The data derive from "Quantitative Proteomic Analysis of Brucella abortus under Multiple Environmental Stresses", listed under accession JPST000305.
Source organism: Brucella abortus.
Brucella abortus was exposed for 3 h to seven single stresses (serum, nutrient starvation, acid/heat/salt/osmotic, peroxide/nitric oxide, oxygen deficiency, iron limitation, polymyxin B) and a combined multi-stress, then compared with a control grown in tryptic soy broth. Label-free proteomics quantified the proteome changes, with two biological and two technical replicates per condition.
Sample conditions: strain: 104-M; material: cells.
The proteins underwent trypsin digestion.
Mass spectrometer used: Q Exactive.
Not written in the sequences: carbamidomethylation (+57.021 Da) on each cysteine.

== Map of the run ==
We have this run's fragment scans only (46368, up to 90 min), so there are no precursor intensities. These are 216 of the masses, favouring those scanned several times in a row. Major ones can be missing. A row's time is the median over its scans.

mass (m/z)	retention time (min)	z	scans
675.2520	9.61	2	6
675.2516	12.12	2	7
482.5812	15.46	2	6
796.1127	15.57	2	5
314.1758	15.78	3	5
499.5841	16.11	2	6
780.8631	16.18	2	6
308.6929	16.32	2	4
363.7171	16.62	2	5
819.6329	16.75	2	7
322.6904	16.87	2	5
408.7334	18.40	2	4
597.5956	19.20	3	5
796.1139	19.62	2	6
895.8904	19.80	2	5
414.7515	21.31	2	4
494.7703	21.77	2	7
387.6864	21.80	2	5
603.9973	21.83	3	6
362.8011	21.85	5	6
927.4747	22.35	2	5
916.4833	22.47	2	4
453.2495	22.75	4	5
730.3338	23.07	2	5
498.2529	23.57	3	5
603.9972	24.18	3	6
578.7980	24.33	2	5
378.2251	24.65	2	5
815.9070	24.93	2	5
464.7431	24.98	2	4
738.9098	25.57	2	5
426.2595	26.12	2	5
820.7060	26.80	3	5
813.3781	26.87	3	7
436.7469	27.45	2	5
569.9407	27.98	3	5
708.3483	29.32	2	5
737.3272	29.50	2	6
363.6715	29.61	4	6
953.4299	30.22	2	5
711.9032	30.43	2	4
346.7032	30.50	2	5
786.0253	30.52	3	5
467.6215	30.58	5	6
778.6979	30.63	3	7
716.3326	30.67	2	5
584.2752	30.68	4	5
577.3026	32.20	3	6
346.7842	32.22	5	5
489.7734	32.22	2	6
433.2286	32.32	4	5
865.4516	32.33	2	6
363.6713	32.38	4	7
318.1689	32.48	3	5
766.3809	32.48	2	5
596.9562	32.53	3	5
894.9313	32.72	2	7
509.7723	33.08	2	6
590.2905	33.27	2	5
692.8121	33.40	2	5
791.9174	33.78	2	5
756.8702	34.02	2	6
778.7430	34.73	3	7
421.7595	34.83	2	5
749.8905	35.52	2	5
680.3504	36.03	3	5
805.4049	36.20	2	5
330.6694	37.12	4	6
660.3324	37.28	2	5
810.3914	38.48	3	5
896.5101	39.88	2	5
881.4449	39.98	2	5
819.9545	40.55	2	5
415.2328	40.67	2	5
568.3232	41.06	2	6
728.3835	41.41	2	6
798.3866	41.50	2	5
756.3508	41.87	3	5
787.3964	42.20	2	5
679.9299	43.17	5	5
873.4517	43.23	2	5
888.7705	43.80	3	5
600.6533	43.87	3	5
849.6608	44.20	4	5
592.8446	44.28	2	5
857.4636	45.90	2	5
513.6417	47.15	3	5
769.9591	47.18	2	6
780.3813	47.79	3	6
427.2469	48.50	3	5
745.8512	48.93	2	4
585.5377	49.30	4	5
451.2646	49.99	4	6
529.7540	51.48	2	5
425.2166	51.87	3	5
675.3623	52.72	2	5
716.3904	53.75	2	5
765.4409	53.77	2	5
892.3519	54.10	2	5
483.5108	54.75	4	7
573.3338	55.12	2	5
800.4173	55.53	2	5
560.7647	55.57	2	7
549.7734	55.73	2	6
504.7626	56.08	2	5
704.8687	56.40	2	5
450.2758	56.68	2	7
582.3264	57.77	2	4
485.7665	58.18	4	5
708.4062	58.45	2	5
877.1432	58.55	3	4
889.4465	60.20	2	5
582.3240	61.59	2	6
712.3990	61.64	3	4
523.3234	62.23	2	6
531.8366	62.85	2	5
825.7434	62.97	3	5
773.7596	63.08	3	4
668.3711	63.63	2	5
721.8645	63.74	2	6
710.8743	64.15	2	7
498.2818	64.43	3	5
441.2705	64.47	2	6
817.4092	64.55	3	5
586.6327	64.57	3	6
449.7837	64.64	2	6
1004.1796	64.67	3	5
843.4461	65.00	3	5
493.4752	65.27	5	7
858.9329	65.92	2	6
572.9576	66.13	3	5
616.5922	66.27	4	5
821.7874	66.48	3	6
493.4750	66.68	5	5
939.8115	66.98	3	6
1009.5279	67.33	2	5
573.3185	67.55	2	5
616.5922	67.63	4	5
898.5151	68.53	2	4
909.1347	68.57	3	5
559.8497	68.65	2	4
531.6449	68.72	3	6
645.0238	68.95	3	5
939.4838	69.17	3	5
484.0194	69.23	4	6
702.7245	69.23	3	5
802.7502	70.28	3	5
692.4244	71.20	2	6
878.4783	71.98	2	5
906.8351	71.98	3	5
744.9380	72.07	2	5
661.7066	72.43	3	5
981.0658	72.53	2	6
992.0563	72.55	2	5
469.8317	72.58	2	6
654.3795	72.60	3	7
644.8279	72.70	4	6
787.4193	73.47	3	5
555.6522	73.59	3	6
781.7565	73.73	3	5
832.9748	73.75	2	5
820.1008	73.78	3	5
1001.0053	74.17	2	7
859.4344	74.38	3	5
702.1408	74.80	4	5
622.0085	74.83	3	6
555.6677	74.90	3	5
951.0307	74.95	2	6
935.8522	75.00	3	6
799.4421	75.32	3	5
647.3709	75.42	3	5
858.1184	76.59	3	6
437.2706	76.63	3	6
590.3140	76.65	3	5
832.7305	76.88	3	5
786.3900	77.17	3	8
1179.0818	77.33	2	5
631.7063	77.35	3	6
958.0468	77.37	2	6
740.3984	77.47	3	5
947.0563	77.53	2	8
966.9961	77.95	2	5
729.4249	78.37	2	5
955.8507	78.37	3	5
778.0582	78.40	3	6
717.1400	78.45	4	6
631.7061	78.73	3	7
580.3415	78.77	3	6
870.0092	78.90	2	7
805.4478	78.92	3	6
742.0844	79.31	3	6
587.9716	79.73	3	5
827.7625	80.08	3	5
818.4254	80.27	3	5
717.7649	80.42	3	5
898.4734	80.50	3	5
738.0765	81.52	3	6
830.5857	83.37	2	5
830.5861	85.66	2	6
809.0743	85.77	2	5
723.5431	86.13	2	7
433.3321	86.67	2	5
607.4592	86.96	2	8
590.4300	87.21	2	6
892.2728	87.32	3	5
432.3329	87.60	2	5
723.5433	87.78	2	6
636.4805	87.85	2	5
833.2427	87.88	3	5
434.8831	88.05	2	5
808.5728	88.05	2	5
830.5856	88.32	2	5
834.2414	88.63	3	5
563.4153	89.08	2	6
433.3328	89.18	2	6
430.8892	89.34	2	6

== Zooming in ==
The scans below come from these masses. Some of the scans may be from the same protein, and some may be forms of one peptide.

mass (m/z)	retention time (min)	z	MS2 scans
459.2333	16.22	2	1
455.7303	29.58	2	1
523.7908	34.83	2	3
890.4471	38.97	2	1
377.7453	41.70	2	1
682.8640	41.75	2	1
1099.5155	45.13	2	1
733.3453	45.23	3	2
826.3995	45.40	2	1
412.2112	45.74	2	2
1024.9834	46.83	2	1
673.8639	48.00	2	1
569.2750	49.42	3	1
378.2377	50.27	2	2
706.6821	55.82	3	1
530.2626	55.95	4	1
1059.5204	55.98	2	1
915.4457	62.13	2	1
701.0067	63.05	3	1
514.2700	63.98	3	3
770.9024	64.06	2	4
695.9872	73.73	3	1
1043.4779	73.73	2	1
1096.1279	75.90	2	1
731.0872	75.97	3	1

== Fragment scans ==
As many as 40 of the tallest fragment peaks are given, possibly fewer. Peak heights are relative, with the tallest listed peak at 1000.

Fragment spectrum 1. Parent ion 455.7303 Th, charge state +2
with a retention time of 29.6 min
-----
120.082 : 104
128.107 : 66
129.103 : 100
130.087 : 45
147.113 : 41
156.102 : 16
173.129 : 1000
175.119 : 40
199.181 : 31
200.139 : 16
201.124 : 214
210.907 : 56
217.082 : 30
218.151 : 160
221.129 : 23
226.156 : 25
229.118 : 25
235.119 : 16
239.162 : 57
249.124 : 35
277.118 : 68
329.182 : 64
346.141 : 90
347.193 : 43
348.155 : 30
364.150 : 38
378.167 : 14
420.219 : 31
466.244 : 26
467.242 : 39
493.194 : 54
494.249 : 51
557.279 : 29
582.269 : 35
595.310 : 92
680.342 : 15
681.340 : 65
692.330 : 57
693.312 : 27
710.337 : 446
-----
Interpretation: SIDTFEAK (very high)
Source protein: 3-isopropylmalate dehydratase small subunit (leuD, Q579A4)
Fragment annotation: Imm-F (120.082), y1-H2O (129.103), y1-NH3 (130.087), y1 (147.113), a2 (173.129), y2-H2O (200.139), b2 (201.124), int DT (217.082), y2 (218.151), int TF-CO (221.129), int ID (229.118), int TF (249.124), int FE (277.118), y3-H2O (329.182), int DTF-H2O (346.141), y3 (347.193), int FEA (348.155), int DTF (364.150), int TFE (378.167), int DTFE (493.194), y5 (595.310), y6-H2O (692.330), b6 (693.312), y6 (710.337)

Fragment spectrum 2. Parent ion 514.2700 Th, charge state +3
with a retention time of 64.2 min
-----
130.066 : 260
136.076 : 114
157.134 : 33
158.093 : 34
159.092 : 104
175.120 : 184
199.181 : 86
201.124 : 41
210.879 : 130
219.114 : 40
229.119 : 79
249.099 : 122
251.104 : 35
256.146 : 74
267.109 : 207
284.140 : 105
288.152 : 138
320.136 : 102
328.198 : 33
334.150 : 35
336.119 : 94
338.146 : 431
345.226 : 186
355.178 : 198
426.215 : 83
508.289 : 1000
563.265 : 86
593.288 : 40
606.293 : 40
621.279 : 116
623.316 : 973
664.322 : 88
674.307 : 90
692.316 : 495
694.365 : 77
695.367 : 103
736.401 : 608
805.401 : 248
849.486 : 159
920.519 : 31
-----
Interpretation: EHAPWALLDYGIR (very high)
Source protein: 3-isopropylmalate dehydratase small subunit (leuD, Q579A4)
Fragment annotation: Imm-Y (136.076), y1-NH3 (158.093), Imm-W (159.092), y1 (175.120), int LD-CO (201.124), int LD (229.119), b2-H2O (249.099), int PW-CO (256.146), b2 (267.109), int PW (284.140), b3-H2O (320.136), y3-NH3 (328.198), int DYG (336.119), b3 (338.146), y3 (345.226), int APW (355.178), int APWA (426.215), y4 (508.289), a5 (593.288), y5-NH3 (606.293), b5 (621.279), y5 (623.316), a6 (664.322), b6-H2O (674.307), b6 (692.316), y6 (736.401), b7 (805.401), y7 (849.486), y8 (920.519)

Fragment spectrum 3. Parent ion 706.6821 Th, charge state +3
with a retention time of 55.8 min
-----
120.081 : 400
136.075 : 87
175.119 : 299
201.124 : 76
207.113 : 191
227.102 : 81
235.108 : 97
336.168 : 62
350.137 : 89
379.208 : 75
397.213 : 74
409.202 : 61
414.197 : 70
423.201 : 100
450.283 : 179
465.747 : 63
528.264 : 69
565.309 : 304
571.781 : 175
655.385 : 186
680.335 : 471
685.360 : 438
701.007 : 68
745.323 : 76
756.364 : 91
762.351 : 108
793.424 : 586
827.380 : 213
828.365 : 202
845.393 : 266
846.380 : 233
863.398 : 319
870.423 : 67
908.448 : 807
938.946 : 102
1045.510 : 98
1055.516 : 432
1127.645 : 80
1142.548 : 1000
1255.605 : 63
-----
Interpretation: QIHGPDGGTISFDLDDFKR (very high)
Source protein: 3-isopropylmalate dehydratase small subunit (leuD, Q579A4)
Fragment annotation: Imm-F (120.081), y1 (175.119), int IS (201.124), int SF-CO (207.113), int SF (235.108), int SFD (350.137), b3 (379.208), y6^2 (397.213), b9-H2O^2 (423.201), y3 (450.283), y8^2 (528.264), y4 (565.309), y9^2 (571.781), y5 (680.335), prec-NH3^3 (701.007), b8-NH3 (745.323), b8 (762.351), y6 (793.424), b9-H2O (845.393), b9-NH3 (846.380), b9 (863.398), y16^2 (870.423), y7 (908.448), y17^2 (938.946), b11-H2O (1045.510), y8 (1055.516), y9 (1142.548)

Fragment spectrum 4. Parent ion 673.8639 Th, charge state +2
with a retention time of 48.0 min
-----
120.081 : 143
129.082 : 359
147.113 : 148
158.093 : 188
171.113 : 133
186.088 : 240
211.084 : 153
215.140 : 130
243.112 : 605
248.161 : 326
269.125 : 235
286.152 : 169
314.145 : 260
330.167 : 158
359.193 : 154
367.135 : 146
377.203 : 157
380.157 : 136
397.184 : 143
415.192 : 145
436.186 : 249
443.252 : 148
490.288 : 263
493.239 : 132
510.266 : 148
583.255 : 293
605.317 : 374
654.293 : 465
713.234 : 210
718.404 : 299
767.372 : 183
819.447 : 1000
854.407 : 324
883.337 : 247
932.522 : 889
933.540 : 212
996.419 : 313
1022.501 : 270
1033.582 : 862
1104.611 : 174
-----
Interpretation: GANATLTIDLETK (very high)
Source protein: 3-isopropylmalate dehydratase small subunit (leuD, Q579A4)
Fragment annotation: y1 (147.113), int AN-CO (158.093), int AN (186.088), int TL (215.140), b3 (243.112), y2 (248.161), a4 (286.152), b4 (314.145), int TID (330.167), y3-H2O (359.193), y3 (377.203), b5-H2O (397.184), b5 (415.192), int LTID (443.252), y4 (490.288), b6-H2O (510.266), y5 (605.317), y6 (718.404), y7 (819.447), y8 (932.522), y9 (1033.582), y10 (1104.611)
Looks chimeric with: LGICGEHGGDPASIAFCEK, 3+, precursor 673.31. Ions: b2 (171.113), y3 (436.186), y4 (583.255), y5 (654.293), y6 (767.372), y7 (854.407), b10 (996.419), y9 (1022.501)

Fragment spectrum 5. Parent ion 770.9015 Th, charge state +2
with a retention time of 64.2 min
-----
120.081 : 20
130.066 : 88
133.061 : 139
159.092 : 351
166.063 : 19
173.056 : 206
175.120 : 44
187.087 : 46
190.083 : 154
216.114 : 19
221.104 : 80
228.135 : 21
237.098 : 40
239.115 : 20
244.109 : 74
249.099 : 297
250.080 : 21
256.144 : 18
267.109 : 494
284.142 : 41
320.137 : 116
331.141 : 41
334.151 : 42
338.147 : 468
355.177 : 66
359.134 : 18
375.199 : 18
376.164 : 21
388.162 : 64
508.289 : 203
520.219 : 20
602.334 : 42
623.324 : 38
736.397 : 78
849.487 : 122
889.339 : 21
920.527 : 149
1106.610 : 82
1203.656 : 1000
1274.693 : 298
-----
The same neutral mass as scan 2, at another charge and at about the same time. Recurring here: that scan's b2, b3, y1, y4, y5, y6, y7 and y8.
Interpretation: EHAPWALLDYGIR (very high)
Source protein: 3-isopropylmalate dehydratase small subunit (leuD, Q579A4)
Fragment annotation: Imm-W (159.092), y1 (175.120), a2 (239.115), b2-H2O (249.099), int PW-CO (256.144), b2 (267.109), int PW (284.142), b3-H2O (320.137), b3 (338.147), int APW (355.177), y4 (508.289), y10^2 (602.334), y5 (623.324), y6 (736.397), y7 (849.487), y8 (920.527), y9 (1106.610), y10 (1203.656), y11 (1274.693)

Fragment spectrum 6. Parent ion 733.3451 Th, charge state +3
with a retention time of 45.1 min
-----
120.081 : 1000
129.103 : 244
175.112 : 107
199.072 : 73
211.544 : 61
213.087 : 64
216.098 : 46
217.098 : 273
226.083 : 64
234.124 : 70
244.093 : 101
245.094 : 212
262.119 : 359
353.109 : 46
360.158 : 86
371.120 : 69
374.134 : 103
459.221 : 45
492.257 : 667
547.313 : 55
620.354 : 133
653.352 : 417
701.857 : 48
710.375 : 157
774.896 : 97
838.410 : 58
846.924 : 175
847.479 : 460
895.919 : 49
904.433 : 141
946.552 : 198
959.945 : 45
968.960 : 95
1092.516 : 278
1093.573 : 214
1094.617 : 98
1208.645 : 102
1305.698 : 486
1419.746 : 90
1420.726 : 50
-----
Interpretation: FNEDGSENPDFVLNKPGYR (very high)
Source protein: 3-isopropylmalate dehydratase small subunit (leuD, Q579A4)
Fragment annotation: Imm-F (120.081), int PD (213.087), int NE-CO (216.098), int NE-H2O (226.083), a2 (234.124), int NE (244.093), b2-NH3 (245.094), b2 (262.119), int PDF (360.158), b3-NH3 (374.134), int PDFV (459.221), y4 (492.257), y9^2 (547.313), y5 (620.354), y11^2 (653.352), y12-NH3^2 (701.857), y12^2 (710.375), y13^2 (774.896), y15-NH3^2 (838.410), y15^2 (846.924), y7 (847.479), y16-NH3^2 (895.919), y16^2 (904.433), y8 (946.552), y17-H2O^2 (959.945), y17^2 (968.960), y10 (1208.645), y11 (1305.698), y12 (1419.746)

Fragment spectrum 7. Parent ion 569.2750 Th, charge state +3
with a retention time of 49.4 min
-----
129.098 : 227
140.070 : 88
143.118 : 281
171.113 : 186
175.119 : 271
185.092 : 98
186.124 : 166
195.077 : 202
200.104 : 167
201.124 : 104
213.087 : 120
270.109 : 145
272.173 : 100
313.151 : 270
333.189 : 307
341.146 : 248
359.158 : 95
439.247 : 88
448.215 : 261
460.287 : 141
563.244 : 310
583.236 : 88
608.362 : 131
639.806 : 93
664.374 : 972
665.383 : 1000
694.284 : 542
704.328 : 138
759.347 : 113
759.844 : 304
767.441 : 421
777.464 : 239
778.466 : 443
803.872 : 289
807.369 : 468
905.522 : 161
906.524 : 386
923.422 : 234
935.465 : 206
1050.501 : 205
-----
Interpretation: VAQEDLDKLMDDASR (very high)
Source protein: 3-isopropylmalate dehydratase small subunit (leuD, Q579A4)
Fragment annotation: a2 (143.118), b2 (171.113), y1 (175.119), y3 (333.189), y4 (448.215), y5 (563.244), y11^2 (639.806), y6 (694.284), y12^2 (704.328), y13-H2O^2 (759.347), y13-NH3^2 (759.844), y14^2 (803.872), y7 (807.369), y8 (935.465), y9 (1050.501)
Looks chimeric with: ETGAIGFATLR, 2+, precursor 568.31. Ions: b4 (359.158), y4 (460.287), y7 (777.464), y9 (905.522)

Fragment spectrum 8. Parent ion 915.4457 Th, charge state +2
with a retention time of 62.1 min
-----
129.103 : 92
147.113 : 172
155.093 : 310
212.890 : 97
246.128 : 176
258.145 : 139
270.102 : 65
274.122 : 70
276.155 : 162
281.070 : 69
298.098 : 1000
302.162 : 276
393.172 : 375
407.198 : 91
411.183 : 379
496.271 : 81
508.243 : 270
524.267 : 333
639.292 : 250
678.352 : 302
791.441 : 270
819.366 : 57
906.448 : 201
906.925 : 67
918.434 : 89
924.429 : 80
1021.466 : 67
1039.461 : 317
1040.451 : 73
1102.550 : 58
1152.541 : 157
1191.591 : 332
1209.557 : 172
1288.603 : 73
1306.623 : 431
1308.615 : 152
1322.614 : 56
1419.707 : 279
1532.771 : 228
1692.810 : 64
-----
Interpretation: HCLLN[+0.9840]GLDDIGLTMEK (very high)
Source protein: 3-isopropylmalate dehydratase small subunit (leuD, Q579A4)
Fragment annotation: y1-H2O (129.103), y1 (147.113), int CL-CO (246.128), y2-H2O (258.145), a2 (270.102), int CL (274.122), y2 (276.155), b2 (298.098), b3-H2O (393.172), y3 (407.198), b3 (411.183), a4 (496.271), y4 (508.243), b4 (524.267), b5 (639.292), y6 (678.352), y7 (791.441), y8 (906.448), prec-NH3^2 (906.925), b8 (924.429), b9 (1039.461), b10 (1152.541), y11 (1191.591), b11 (1209.557), y12-H2O (1288.603), y12 (1306.623), y13 (1419.707), y14 (1532.771), y15 (1692.810)

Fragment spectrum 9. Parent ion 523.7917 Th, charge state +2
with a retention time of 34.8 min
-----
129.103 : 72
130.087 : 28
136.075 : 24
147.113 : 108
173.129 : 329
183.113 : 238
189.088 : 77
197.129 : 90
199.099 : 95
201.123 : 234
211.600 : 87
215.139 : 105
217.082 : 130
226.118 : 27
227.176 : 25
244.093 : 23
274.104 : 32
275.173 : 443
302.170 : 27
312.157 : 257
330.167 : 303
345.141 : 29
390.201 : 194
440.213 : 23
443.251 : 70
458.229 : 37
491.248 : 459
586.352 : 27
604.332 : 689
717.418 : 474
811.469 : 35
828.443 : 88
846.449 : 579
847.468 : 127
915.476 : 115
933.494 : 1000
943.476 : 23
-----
Interpretation: ISEILTDGAK (high)
Source protein: Large ribosomal subunit protein bL21 (rplU, Q8VW57)
Fragment annotation: y1-H2O (129.103), y1-NH3 (130.087), y1 (147.113), a2 (173.129), b2-H2O (183.113), int SE-CO (189.088), int LT-H2O (197.129), b2 (201.123), int LT (215.139), int SE (217.082), int IL (227.176), int DGA (244.093), int TDG (274.104), y3 (275.173), a3 (302.170), b3-H2O (312.157), b3 (330.167), int TDGA (345.141), y4 (390.201), b4 (443.251), y5 (491.248), y6 (604.332), y7 (717.418), y8-H2O (828.443), y8 (846.449), y9-H2O (915.476), y9 (933.494)

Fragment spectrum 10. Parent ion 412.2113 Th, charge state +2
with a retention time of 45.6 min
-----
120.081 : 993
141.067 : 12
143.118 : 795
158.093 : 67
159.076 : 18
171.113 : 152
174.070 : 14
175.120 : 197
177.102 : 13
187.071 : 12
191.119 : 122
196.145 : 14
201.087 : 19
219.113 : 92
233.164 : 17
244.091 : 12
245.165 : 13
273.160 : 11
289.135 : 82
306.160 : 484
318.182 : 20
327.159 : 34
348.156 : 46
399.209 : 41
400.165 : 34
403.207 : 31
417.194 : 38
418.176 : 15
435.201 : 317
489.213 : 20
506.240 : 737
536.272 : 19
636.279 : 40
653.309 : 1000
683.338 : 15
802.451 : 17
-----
Interpretation: GLFAEMR (very high)
Source protein: 3-isopropylmalate dehydratase small subunit (leuD, Q579A4)
Fragment annotation: Imm-F (120.081), a2 (143.118), y1-NH3 (158.093), b2 (171.113), y1 (175.120), int FA-CO (191.119), int AE (201.087), int FA (219.113), y2-NH3 (289.135), y2 (306.160), b3 (318.182), y5^2 (327.159), int FAE (348.156), prec-H2O^2 (403.207), y3-H2O (417.194), y3-NH3 (418.176), y3 (435.201), y4-NH3 (489.213), y4 (506.240), y5-NH3 (636.279), y5 (653.309)
Looks chimeric with: GEGFLTQEVFHSHR, 4+, precursor 411.70. Ions: b2 (187.071), b3 (244.091), y3 (399.209), y4 (536.272), y5 (683.338)

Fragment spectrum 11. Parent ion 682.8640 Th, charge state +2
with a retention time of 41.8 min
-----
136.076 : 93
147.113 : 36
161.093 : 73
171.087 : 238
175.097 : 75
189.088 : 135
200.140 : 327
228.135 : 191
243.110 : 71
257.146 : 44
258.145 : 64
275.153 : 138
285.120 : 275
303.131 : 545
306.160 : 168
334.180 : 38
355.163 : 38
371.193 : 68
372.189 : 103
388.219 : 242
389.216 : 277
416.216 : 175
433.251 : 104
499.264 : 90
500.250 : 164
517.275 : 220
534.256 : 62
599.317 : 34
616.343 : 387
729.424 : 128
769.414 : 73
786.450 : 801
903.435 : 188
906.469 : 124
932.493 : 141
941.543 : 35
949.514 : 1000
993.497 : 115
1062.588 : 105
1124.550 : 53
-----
Interpretation: STNIYGIVQNQK (very high)
Source protein: BRA0697 (BruAb2_0533, Q578I3)
Fragment annotation: Imm-Y (136.076), y1 (147.113), a2 (161.093), b2 (189.088), int NI-CO (200.140), int NI (228.135), int QN (243.110), y2-NH3 (258.145), b3-H2O (285.120), b3 (303.131), int IYG (334.180), y3-NH3 (372.189), a4 (388.219), y3 (389.216), b4 (416.216), y4-H2O (499.264), y4-NH3 (500.250), y4 (517.275), y5-NH3 (599.317), y5 (616.343), y6 (729.424), y7 (786.450), y8-NH3 (932.493), y8 (949.514)

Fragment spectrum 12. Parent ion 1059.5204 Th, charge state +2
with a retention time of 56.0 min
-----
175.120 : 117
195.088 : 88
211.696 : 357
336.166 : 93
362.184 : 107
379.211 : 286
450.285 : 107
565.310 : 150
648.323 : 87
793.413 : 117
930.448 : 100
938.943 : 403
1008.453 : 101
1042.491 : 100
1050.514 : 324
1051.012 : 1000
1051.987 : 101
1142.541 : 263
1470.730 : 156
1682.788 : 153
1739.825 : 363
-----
Same neutral mass as scan 3, at another charge and at about the same time. The peaks in common include that scan's b3, y1, y3, y4, y6, y9 and y17^2.
Interpretation: QIHGPDGGTISFDLDDFKR (very high)
Source protein: 3-isopropylmalate dehydratase small subunit (leuD, Q579A4)
Fragment annotation: y1 (175.120), int HG (195.088), b3-NH3 (362.184), b3 (379.211), y3 (450.285), y4 (565.310), y6 (793.413), y17-NH3^2 (930.448), y17^2 (938.943), prec-H2O^2 (1050.514), prec-NH3^2 (1051.012), y9 (1142.541), y13 (1470.730), y15 (1682.788), y16 (1739.825)

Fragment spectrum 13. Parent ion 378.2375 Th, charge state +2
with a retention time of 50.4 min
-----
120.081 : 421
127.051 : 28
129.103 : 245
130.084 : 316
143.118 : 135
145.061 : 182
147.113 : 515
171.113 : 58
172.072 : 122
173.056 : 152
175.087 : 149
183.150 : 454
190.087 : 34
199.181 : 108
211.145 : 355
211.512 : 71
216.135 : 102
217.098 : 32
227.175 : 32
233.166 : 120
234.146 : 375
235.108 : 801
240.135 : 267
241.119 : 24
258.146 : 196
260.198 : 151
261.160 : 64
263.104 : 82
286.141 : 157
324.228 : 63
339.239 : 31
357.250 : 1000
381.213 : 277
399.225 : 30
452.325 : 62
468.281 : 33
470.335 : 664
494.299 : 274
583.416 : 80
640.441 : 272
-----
Interpretation: N[+0.9840]GILPIK (high); else N[+0.9840]GLLPIK (very low)
Mass alone cannot separate the I and L versions.
Source protein: 3-isopropylmalate dehydratase small subunit (leuD, Q579A4)
Fragment annotation (best match): y1-H2O (129.103), y1-NH3 (130.084), int GI-CO (143.118), a2 (145.061), y1 (147.113), int GI (171.113), b2 (173.056), int LP-CO (183.150), int IL-CO (199.181), int LP (211.145), int IL (227.175), a3 (258.146), y2 (260.198), b3 (286.141), int ILP (324.228), y3-H2O (339.239), y3 (357.250), b4-H2O (381.213), b4 (399.225), y4-H2O (452.325), y4 (470.335), y5 (583.416), y6 (640.441)

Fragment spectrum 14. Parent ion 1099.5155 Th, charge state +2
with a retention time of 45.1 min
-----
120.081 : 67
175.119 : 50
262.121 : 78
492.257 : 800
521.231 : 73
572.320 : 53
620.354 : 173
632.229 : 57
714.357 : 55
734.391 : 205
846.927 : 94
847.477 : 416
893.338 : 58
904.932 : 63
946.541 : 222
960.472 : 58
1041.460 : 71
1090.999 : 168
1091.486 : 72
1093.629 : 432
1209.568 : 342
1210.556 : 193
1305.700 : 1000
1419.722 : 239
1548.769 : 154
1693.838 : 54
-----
Same neutral mass as scan 6, in a different charge state and at about the same time. Shared peaks include scan 6's b2, y4, y5, y7, y8, y11, y12 and y15^2.
Interpretation: FNEDGSENPDFVLNKPGYR (very high)
Source protein: 3-isopropylmalate dehydratase small subunit (leuD, Q579A4)
Fragment annotation: Imm-F (120.081), y1 (175.119), b2 (262.121), y4 (492.257), y5 (620.354), b6-H2O (632.229), y6 (734.391), y15^2 (846.927), y7 (847.477), b8 (893.338), y8 (946.541), prec-NH3^2 (1090.999), y9 (1093.629), y11 (1305.700), y12 (1419.722), y13 (1548.769)

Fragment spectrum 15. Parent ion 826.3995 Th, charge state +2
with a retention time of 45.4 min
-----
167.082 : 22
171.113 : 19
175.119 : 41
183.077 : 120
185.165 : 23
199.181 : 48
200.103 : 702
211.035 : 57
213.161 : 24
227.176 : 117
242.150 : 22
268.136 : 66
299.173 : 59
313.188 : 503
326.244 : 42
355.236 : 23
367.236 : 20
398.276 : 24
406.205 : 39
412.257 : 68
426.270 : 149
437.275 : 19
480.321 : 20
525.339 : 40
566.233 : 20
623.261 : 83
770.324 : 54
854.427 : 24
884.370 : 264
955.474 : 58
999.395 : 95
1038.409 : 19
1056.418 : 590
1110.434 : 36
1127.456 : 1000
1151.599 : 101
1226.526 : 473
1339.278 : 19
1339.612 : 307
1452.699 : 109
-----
Interpretation: AQILVAGDNFGCGSSR (very high)
Source protein: 3-isopropylmalate dehydratase small subunit (leuD, Q579A4)
Fragment annotation: int VA (171.113), y1 (175.119), b2-NH3 (183.077), int LV-CO (185.165), int IL-CO (199.181), b2 (200.103), int LV (213.161), int IL (227.176), int QI (242.150), b3 (313.188), int ILV (326.244), int QIL (355.236), a4 (398.276), y4 (406.205), b4 (426.270), b5 (525.339), y5 (566.233), y6 (623.261), y7 (770.324), y8 (884.370), y9 (999.395), y10-H2O (1038.409), y10 (1056.418), y11-NH3 (1110.434), y11 (1127.456), y12 (1226.526), y13 (1339.612), y14 (1452.699)

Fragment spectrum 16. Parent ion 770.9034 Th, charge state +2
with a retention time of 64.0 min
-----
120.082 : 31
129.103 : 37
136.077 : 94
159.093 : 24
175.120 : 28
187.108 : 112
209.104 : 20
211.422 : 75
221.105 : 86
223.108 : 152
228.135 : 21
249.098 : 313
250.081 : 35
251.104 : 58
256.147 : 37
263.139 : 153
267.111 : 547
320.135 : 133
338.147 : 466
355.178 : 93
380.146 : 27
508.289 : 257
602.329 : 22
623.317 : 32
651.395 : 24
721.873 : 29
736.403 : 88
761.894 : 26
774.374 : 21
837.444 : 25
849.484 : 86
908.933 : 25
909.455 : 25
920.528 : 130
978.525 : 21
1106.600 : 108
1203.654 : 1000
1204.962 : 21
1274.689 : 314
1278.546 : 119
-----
Same precursor as scan 5 and at about the same time. The peaks in common include scan 5's y5, y6, y7, y8, y9, y10, y10^2 and y11.
Interpretation: EHAPWALLDYGIR (very high)
Source protein: 3-isopropylmalate dehydratase small subunit (leuD, Q579A4)
Fragment annotation: Imm-Y (136.077), Imm-W (159.093), y1 (175.120), int HA (209.104), b2-H2O (249.098), b2 (267.111), b3-H2O (320.135), b3 (338.147), int APW (355.178), y4 (508.289), y10^2 (602.329), y5 (623.317), y6 (736.403), prec-H2O^2 (761.894), y7 (849.484), y8 (920.528), y9 (1106.600), y10 (1203.654), y11 (1274.689)

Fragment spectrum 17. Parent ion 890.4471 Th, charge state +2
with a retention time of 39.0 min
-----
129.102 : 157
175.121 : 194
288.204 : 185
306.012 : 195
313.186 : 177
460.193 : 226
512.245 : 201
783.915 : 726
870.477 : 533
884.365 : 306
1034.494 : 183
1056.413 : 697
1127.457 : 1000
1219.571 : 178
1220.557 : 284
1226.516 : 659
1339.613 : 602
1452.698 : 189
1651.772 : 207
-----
Against scan 15, this peptide measures about 128.10 Da heavier. The peaks in common include scan 15's y1, y8, y10, y11, y12, y13 and y14.
Interpretation: KAQILVAGDNFGCGSSR (very high)
Source protein: 3-isopropylmalate dehydratase small subunit (leuD, Q579A4)
Fragment annotation: y1 (175.121), int AQI (313.186), y8 (884.365), y10 (1056.413), y11 (1127.457), y12 (1226.516), y13 (1339.613), y14 (1452.698), y16 (1651.772)

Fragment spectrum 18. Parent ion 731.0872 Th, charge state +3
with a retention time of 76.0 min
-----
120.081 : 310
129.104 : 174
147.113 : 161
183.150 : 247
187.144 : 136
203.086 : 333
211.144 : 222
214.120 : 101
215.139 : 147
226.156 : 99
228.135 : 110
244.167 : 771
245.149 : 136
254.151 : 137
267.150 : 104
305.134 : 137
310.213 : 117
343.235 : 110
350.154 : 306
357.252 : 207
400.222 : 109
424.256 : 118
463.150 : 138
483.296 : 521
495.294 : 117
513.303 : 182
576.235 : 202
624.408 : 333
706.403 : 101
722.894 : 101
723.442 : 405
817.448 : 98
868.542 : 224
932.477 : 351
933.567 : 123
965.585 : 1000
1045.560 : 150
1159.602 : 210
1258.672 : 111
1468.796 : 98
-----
Interpretation: LTGVAAPLPIVNIDTDMIIPK (very high)
Source protein: 3-isopropylmalate dehydratase small subunit (leuD, Q579A4)
Fragment annotation: y1 (147.113), int PL-CO (183.150), a2 (187.144), int PL (211.144), int VN (214.120), b2 (215.139), y2-H2O (226.156), int NI (228.135), y2 (244.167), b3-H2O (254.151), int PIV (310.213), y3 (357.252), y7-H2O^2 (400.222), b5-H2O (424.256), int DTDM (463.150), b6-H2O (495.294), b6 (513.303), b8 (723.442), y7 (817.448), y8 (932.477), b10 (933.567), y9 (1045.560), y10 (1159.602), y11 (1258.672), y13 (1468.796)

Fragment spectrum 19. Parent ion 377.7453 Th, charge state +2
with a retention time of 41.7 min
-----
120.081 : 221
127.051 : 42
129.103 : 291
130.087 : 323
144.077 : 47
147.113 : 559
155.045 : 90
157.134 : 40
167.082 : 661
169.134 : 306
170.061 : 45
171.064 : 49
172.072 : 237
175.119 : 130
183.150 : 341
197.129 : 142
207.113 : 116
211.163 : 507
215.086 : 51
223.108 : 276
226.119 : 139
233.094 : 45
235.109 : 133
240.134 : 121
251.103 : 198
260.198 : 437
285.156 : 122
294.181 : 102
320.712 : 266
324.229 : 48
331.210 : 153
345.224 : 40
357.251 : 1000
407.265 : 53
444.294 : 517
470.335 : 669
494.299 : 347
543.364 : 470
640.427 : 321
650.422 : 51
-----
Against scan 13, the neutral mass is about 0.98 Da lighter. Recurring here: scan 13's y1, y2, y3 and y4. Shifted by that mass: scan 13's b2 to 172.072, b3 to 285.156.
Interpretation: NGILPIK (low); else NGLLPIK (very low)
Mass alone cannot separate the I and L versions.
Source protein: 3-isopropylmalate dehydratase small subunit (leuD, Q579A4)
Fragment annotation (best match): y1-H2O (129.103), y1-NH3 (130.087), a2 (144.077), y1 (147.113), b2-NH3 (155.045), b2 (172.072), y2 (260.198), b3 (285.156), int ILP (324.229), y3 (357.251), y4 (470.335)

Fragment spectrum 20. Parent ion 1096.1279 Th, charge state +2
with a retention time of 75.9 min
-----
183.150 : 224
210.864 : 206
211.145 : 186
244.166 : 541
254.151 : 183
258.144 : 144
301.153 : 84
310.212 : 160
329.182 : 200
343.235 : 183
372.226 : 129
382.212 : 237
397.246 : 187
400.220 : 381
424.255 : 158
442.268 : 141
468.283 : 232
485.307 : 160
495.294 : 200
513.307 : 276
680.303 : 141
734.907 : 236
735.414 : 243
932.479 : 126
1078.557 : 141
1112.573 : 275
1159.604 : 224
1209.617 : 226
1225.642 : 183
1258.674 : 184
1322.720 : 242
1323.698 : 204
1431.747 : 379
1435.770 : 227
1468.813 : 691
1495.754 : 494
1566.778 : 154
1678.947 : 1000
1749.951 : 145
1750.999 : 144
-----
Same neutral mass as scan 18, in a different charge state and at about the same time. Recurring here: scan 18's b6, y2, y8, y10, y11 and y13.
Interpretation: LTGVAAPLPIVNIDTDMIIPK (high)
Source protein: 3-isopropylmalate dehydratase small subunit (leuD, Q579A4)
Fragment annotation: int PL-CO (183.150), int PL (211.145), y2 (244.166), b3-H2O (254.151), int TGV (258.144), int PIV (310.212), int TGVA (329.182), b5-H2O (424.255), b5 (442.268), a6 (485.307), b6-H2O (495.294), b6 (513.307), y13^2 (734.907), y13^2 M+1 (735.414), y8 (932.479), y10 (1159.604), y11 (1258.674), y13 (1468.813), y15 (1678.947)

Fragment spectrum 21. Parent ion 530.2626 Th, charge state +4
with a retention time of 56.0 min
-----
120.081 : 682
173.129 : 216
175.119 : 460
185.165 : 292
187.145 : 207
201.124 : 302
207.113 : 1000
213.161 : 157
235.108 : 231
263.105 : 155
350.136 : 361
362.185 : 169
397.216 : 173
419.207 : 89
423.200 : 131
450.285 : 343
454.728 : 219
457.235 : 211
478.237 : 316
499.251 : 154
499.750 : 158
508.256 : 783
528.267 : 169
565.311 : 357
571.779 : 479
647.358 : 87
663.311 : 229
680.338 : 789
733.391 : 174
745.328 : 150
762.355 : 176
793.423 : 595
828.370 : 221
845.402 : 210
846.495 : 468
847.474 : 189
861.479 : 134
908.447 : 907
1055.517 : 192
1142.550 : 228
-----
Same neutral mass as scan 3, at another charge and at about the same time. Shared peaks include that scan's y5, y6, y6^2, y7, y8, y8^2, y9 and y9^2.
Interpretation: QIHGPDGGTISFDLDDFKR (very high)
Source protein: 3-isopropylmalate dehydratase small subunit (leuD, Q579A4)
Fragment annotation: Imm-F (120.081), int IS-CO (173.129), y1 (175.119), int IS (201.124), int SF-CO (207.113), int SF (235.108), int FD (263.105), int SFD (350.136), b3-NH3 (362.185), y6^2 (397.216), b4-NH3 (419.207), b9-H2O^2 (423.200), y3 (450.285), y7^2 (454.728), y8^2 (528.267), y4 (565.311), y9^2 (571.779), b13^2 (663.311), y5 (680.338), b8-NH3 (745.328), b8 (762.355), y6 (793.423), y7 (908.447), y8 (1055.517), y9 (1142.550)

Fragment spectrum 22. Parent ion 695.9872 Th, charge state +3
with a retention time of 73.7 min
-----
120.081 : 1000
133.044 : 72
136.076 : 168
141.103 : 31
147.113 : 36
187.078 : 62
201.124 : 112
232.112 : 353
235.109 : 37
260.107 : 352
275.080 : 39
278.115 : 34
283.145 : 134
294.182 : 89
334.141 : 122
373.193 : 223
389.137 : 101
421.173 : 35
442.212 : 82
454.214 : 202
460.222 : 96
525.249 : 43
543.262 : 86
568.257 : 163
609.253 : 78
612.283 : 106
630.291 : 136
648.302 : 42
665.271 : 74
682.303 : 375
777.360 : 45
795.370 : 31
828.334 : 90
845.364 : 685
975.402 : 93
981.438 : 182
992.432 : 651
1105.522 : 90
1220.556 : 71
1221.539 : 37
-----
Interpretation: CVISTSFADIFYNNCFK (very high)
Source protein: 3-isopropylmalate dehydratase small subunit (leuD, Q579A4)
Fragment annotation: Imm-F (120.081), a1 (133.044), Imm-Y (136.076), y1 (147.113), int IS (201.124), a2 (232.112), int SF (235.109), b2 (260.107), int NC (275.080), int YN (278.115), y2 (294.182), int FAD (334.141), b3 (373.193), int SFAD (421.173), b4-H2O (442.212), y3 (454.214), b4 (460.222), b5-H2O (543.262), y4 (568.257), b6-H2O (630.291), b6 (648.302), y5-NH3 (665.271), y5 (682.303), b7-H2O (777.360), b7 (795.370), y6-NH3 (828.334), y6 (845.364), y7-NH3 (975.402), b9 (981.438), y7 (992.432), y8 (1105.522), y9 (1220.556)

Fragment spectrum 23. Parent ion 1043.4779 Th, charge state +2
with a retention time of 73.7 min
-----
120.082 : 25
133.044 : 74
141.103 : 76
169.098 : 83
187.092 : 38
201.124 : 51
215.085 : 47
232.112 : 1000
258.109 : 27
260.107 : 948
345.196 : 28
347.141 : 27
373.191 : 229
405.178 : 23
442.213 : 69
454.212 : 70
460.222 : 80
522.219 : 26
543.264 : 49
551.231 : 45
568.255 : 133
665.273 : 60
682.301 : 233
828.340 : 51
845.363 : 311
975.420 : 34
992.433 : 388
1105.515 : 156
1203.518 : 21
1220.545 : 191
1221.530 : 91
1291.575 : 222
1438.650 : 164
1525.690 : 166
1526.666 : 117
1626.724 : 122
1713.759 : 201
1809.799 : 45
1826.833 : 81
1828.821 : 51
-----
The same neutral mass as scan 22, in a different charge state and at about the same time. Shared peaks include that scan's b4, y3, y4, y5, y6, y7, y8 and y9.
Interpretation: CVISTSFADIFYNNCFK (very high)
Source protein: 3-isopropylmalate dehydratase small subunit (leuD, Q579A4)
Fragment annotation: Imm-F (120.082), a1 (133.044), int IS (201.124), a2 (232.112), b2 (260.107), a3 (345.196), b3 (373.191), b4-H2O (442.213), y3 (454.212), b4 (460.222), b5-H2O (543.264), y4-NH3 (551.231), y4 (568.255), y5-NH3 (665.273), y5 (682.301), y6-NH3 (828.340), y6 (845.363), y7 (992.433), y8 (1105.515), y9-NH3 (1203.518), y9 (1220.545), y10 (1291.575), y11 (1438.650), y12 (1525.690), y13 (1626.724), y14 (1713.759), y15-NH3 (1809.799), y15 (1826.833)

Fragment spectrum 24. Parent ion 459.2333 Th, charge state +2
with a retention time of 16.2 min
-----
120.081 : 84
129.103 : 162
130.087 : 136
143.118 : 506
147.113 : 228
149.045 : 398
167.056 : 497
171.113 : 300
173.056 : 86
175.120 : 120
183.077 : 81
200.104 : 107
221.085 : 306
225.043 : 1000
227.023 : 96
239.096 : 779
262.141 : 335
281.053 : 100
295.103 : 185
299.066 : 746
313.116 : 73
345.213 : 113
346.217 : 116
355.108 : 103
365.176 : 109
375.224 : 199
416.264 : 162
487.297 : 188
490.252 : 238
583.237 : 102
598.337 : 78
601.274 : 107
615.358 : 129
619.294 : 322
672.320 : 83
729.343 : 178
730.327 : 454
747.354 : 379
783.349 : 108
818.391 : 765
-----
Interpretation: VAQEDLDK (very high)
Source protein: 3-isopropylmalate dehydratase small subunit (leuD, Q579A4)
Fragment annotation: y1-H2O (129.103), y1-NH3 (130.087), a2 (143.118), y1 (147.113), b2 (171.113), int AQ (200.104), y2 (262.141), y6-H2O^2 (365.176), y3 (375.224), y4 (490.252), y5 (619.294), y6-H2O (729.343), y6-NH3 (730.327), y6 (747.354), y7 (818.391)

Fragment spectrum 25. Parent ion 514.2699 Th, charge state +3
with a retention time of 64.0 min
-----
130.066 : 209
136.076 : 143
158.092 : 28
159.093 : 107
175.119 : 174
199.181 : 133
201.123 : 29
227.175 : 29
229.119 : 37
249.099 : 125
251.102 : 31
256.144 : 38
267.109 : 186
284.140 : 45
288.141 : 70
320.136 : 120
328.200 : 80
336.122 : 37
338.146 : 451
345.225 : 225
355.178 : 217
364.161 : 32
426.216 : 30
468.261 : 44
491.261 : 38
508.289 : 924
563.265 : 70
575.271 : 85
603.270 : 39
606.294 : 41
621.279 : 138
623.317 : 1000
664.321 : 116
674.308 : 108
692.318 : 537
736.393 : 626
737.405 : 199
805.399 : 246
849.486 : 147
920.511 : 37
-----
The same precursor as scan 2 and at about the same time. The peaks in common include that scan's b6, b7, y1, y3, y4, y5, y6 and y7.
Interpretation: EHAPWALLDYGIR (very high)
Source protein: 3-isopropylmalate dehydratase small subunit (leuD, Q579A4)
Fragment annotation: Imm-Y (136.076), y1-NH3 (158.092), Imm-W (159.093), y1 (175.119), int LL-CO (199.181), int LD-CO (201.123), int LL (227.175), int LD (229.119), b2-H2O (249.099), int PW-CO (256.144), b2 (267.109), int PW (284.140), b3-H2O (320.136), y3-NH3 (328.200), int DYG (336.122), b3 (338.146), y3 (345.225), int APW (355.178), int APWA (426.216), int PWAL (468.261), y4-NH3 (491.261), y4 (508.289), b5-H2O (603.270), y5-NH3 (606.294), b5 (621.279), y5 (623.317), a6 (664.321), b6-H2O (674.308), b6 (692.318), y6 (736.393), b7 (805.399), y7 (849.486)

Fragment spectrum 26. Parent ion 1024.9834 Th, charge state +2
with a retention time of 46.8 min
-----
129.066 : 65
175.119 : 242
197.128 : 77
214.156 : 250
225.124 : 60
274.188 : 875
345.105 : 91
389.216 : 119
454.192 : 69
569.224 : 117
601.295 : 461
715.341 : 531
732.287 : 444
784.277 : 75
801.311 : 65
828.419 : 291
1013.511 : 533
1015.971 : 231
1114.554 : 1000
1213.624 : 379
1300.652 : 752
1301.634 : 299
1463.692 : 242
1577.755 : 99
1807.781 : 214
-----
Interpretation: QIDDNYSVTGQINPDDVR (very high)
Source protein: BRA0697 (BruAb2_0533, Q578I3)
Fragment annotation: y1 (175.119), a2 (214.156), b2-NH3 (225.124), y2 (274.188), int DDN (345.105), y3 (389.216), b4-H2O (454.192), b5-NH3 (569.224), y5 (601.295), y6 (715.341), b6-NH3 (732.287), y7 (828.419), y9 (1013.511), prec-H2O^2 (1015.971), y10 (1114.554), y11 (1213.624), y12 (1300.652), y13 (1463.692), y14 (1577.755)

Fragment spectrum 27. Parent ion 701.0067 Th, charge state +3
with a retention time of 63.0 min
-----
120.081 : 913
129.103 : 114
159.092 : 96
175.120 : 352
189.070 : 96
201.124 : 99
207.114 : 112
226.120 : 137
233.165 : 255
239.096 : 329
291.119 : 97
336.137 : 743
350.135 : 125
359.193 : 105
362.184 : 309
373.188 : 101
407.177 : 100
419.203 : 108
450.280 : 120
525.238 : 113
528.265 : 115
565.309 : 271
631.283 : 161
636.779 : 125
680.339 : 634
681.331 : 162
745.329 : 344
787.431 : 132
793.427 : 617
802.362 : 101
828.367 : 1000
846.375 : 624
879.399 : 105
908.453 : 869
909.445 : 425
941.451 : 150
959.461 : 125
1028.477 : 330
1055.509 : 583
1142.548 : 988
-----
Relative to scan 21, the neutral mass is about 17.02 Da lighter. Shared peaks include that scan's y3, y4, y5, y6, y7, y8, y8^2 and y9. Shifted by that mass: scan 21's b8 to 745.329.
Interpretation: [-17.0265]-QIHGPDGGTISFDLDDFKR (very high)
Source protein: 3-isopropylmalate dehydratase small subunit (leuD, Q579A4)
Fragment annotation: Imm-F (120.081), y1 (175.120), int IS (201.124), b2-H2O (207.114), b7-NH3^2 (336.137), int SFD (350.135), int GTIS (359.193), b3 (362.184), b4 (419.203), y3 (450.280), y8^2 (528.265), y4 (565.309), b6 (631.283), y5 (680.339), b8 (745.329), y6 (793.427), b9-H2O (828.367), b9 (846.375), y7 (908.453), b10-H2O (941.451), b10 (959.461), b11-H2O (1028.477), y8 (1055.509), y9 (1142.548)

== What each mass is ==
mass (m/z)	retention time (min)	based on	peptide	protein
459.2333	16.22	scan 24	VAQEDLDK	leuD
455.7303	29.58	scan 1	SIDTFEAK	leuD
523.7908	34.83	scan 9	ISEILTDGAK	rplU
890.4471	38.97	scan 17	KAQILVAGDNFGCGSSR	leuD
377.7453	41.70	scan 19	NGILPIK (I or L uncertain)	leuD
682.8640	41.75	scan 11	STNIYGIVQNQK	BRA0697 (Q578I3)
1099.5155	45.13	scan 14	FNEDGSENPDFVLNKPGYR	leuD
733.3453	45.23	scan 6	FNEDGSENPDFVLNKPGYR	leuD
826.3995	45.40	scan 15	AQILVAGDNFGCGSSR	leuD
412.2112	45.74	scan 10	GLFAEMR	leuD
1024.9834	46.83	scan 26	QIDDNYSVTGQINPDDVR	BRA0697 (Q578I3)
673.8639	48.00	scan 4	GANATLTIDLETK	leuD
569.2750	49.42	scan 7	VAQEDLDKLMDDASR	leuD
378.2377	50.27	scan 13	N[+0.9840]GILPIK	leuD
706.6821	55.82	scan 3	QIHGPDGGTISFDLDDFKR	leuD
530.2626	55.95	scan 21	QIHGPDGGTISFDLDDFKR	leuD
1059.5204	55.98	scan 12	QIHGPDGGTISFDLDDFKR	leuD
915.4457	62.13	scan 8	HCLLN[+0.9840]GLDDIGLTMEK	leuD
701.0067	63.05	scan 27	[-17.0265]-QIHGPDGGTISFDLDDFKR	leuD
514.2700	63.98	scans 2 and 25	EHAPWALLDYGIR	leuD
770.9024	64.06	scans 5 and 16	EHAPWALLDYGIR	leuD
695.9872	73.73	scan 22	CVISTSFADIFYNNCFK	leuD
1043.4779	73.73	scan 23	CVISTSFADIFYNNCFK	leuD
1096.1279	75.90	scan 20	LTGVAAPLPIVNIDTDMIIPK	leuD
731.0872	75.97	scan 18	LTGVAAPLPIVNIDTDMIIPK	leuD

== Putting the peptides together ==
- Scans 1, 2, 3, 4, 5, 6, 7, 8, 10, 12, 13, 14, 15, 16, 17, 18, 19, 20, 21, 22, 23, 24, 25 and 27: 14 peptides of 3-isopropylmalate dehydratase small subunit (leuD, Q579A4). These scans cover residues 7-27, 41-183 and 186-193 of its 201 residues.
- Scans 11 and 26: 2 peptides of BRA0697 (BruAb2_0533, Q578I3). These scans cover residues 5-22 and 101-112 of its 114 residues.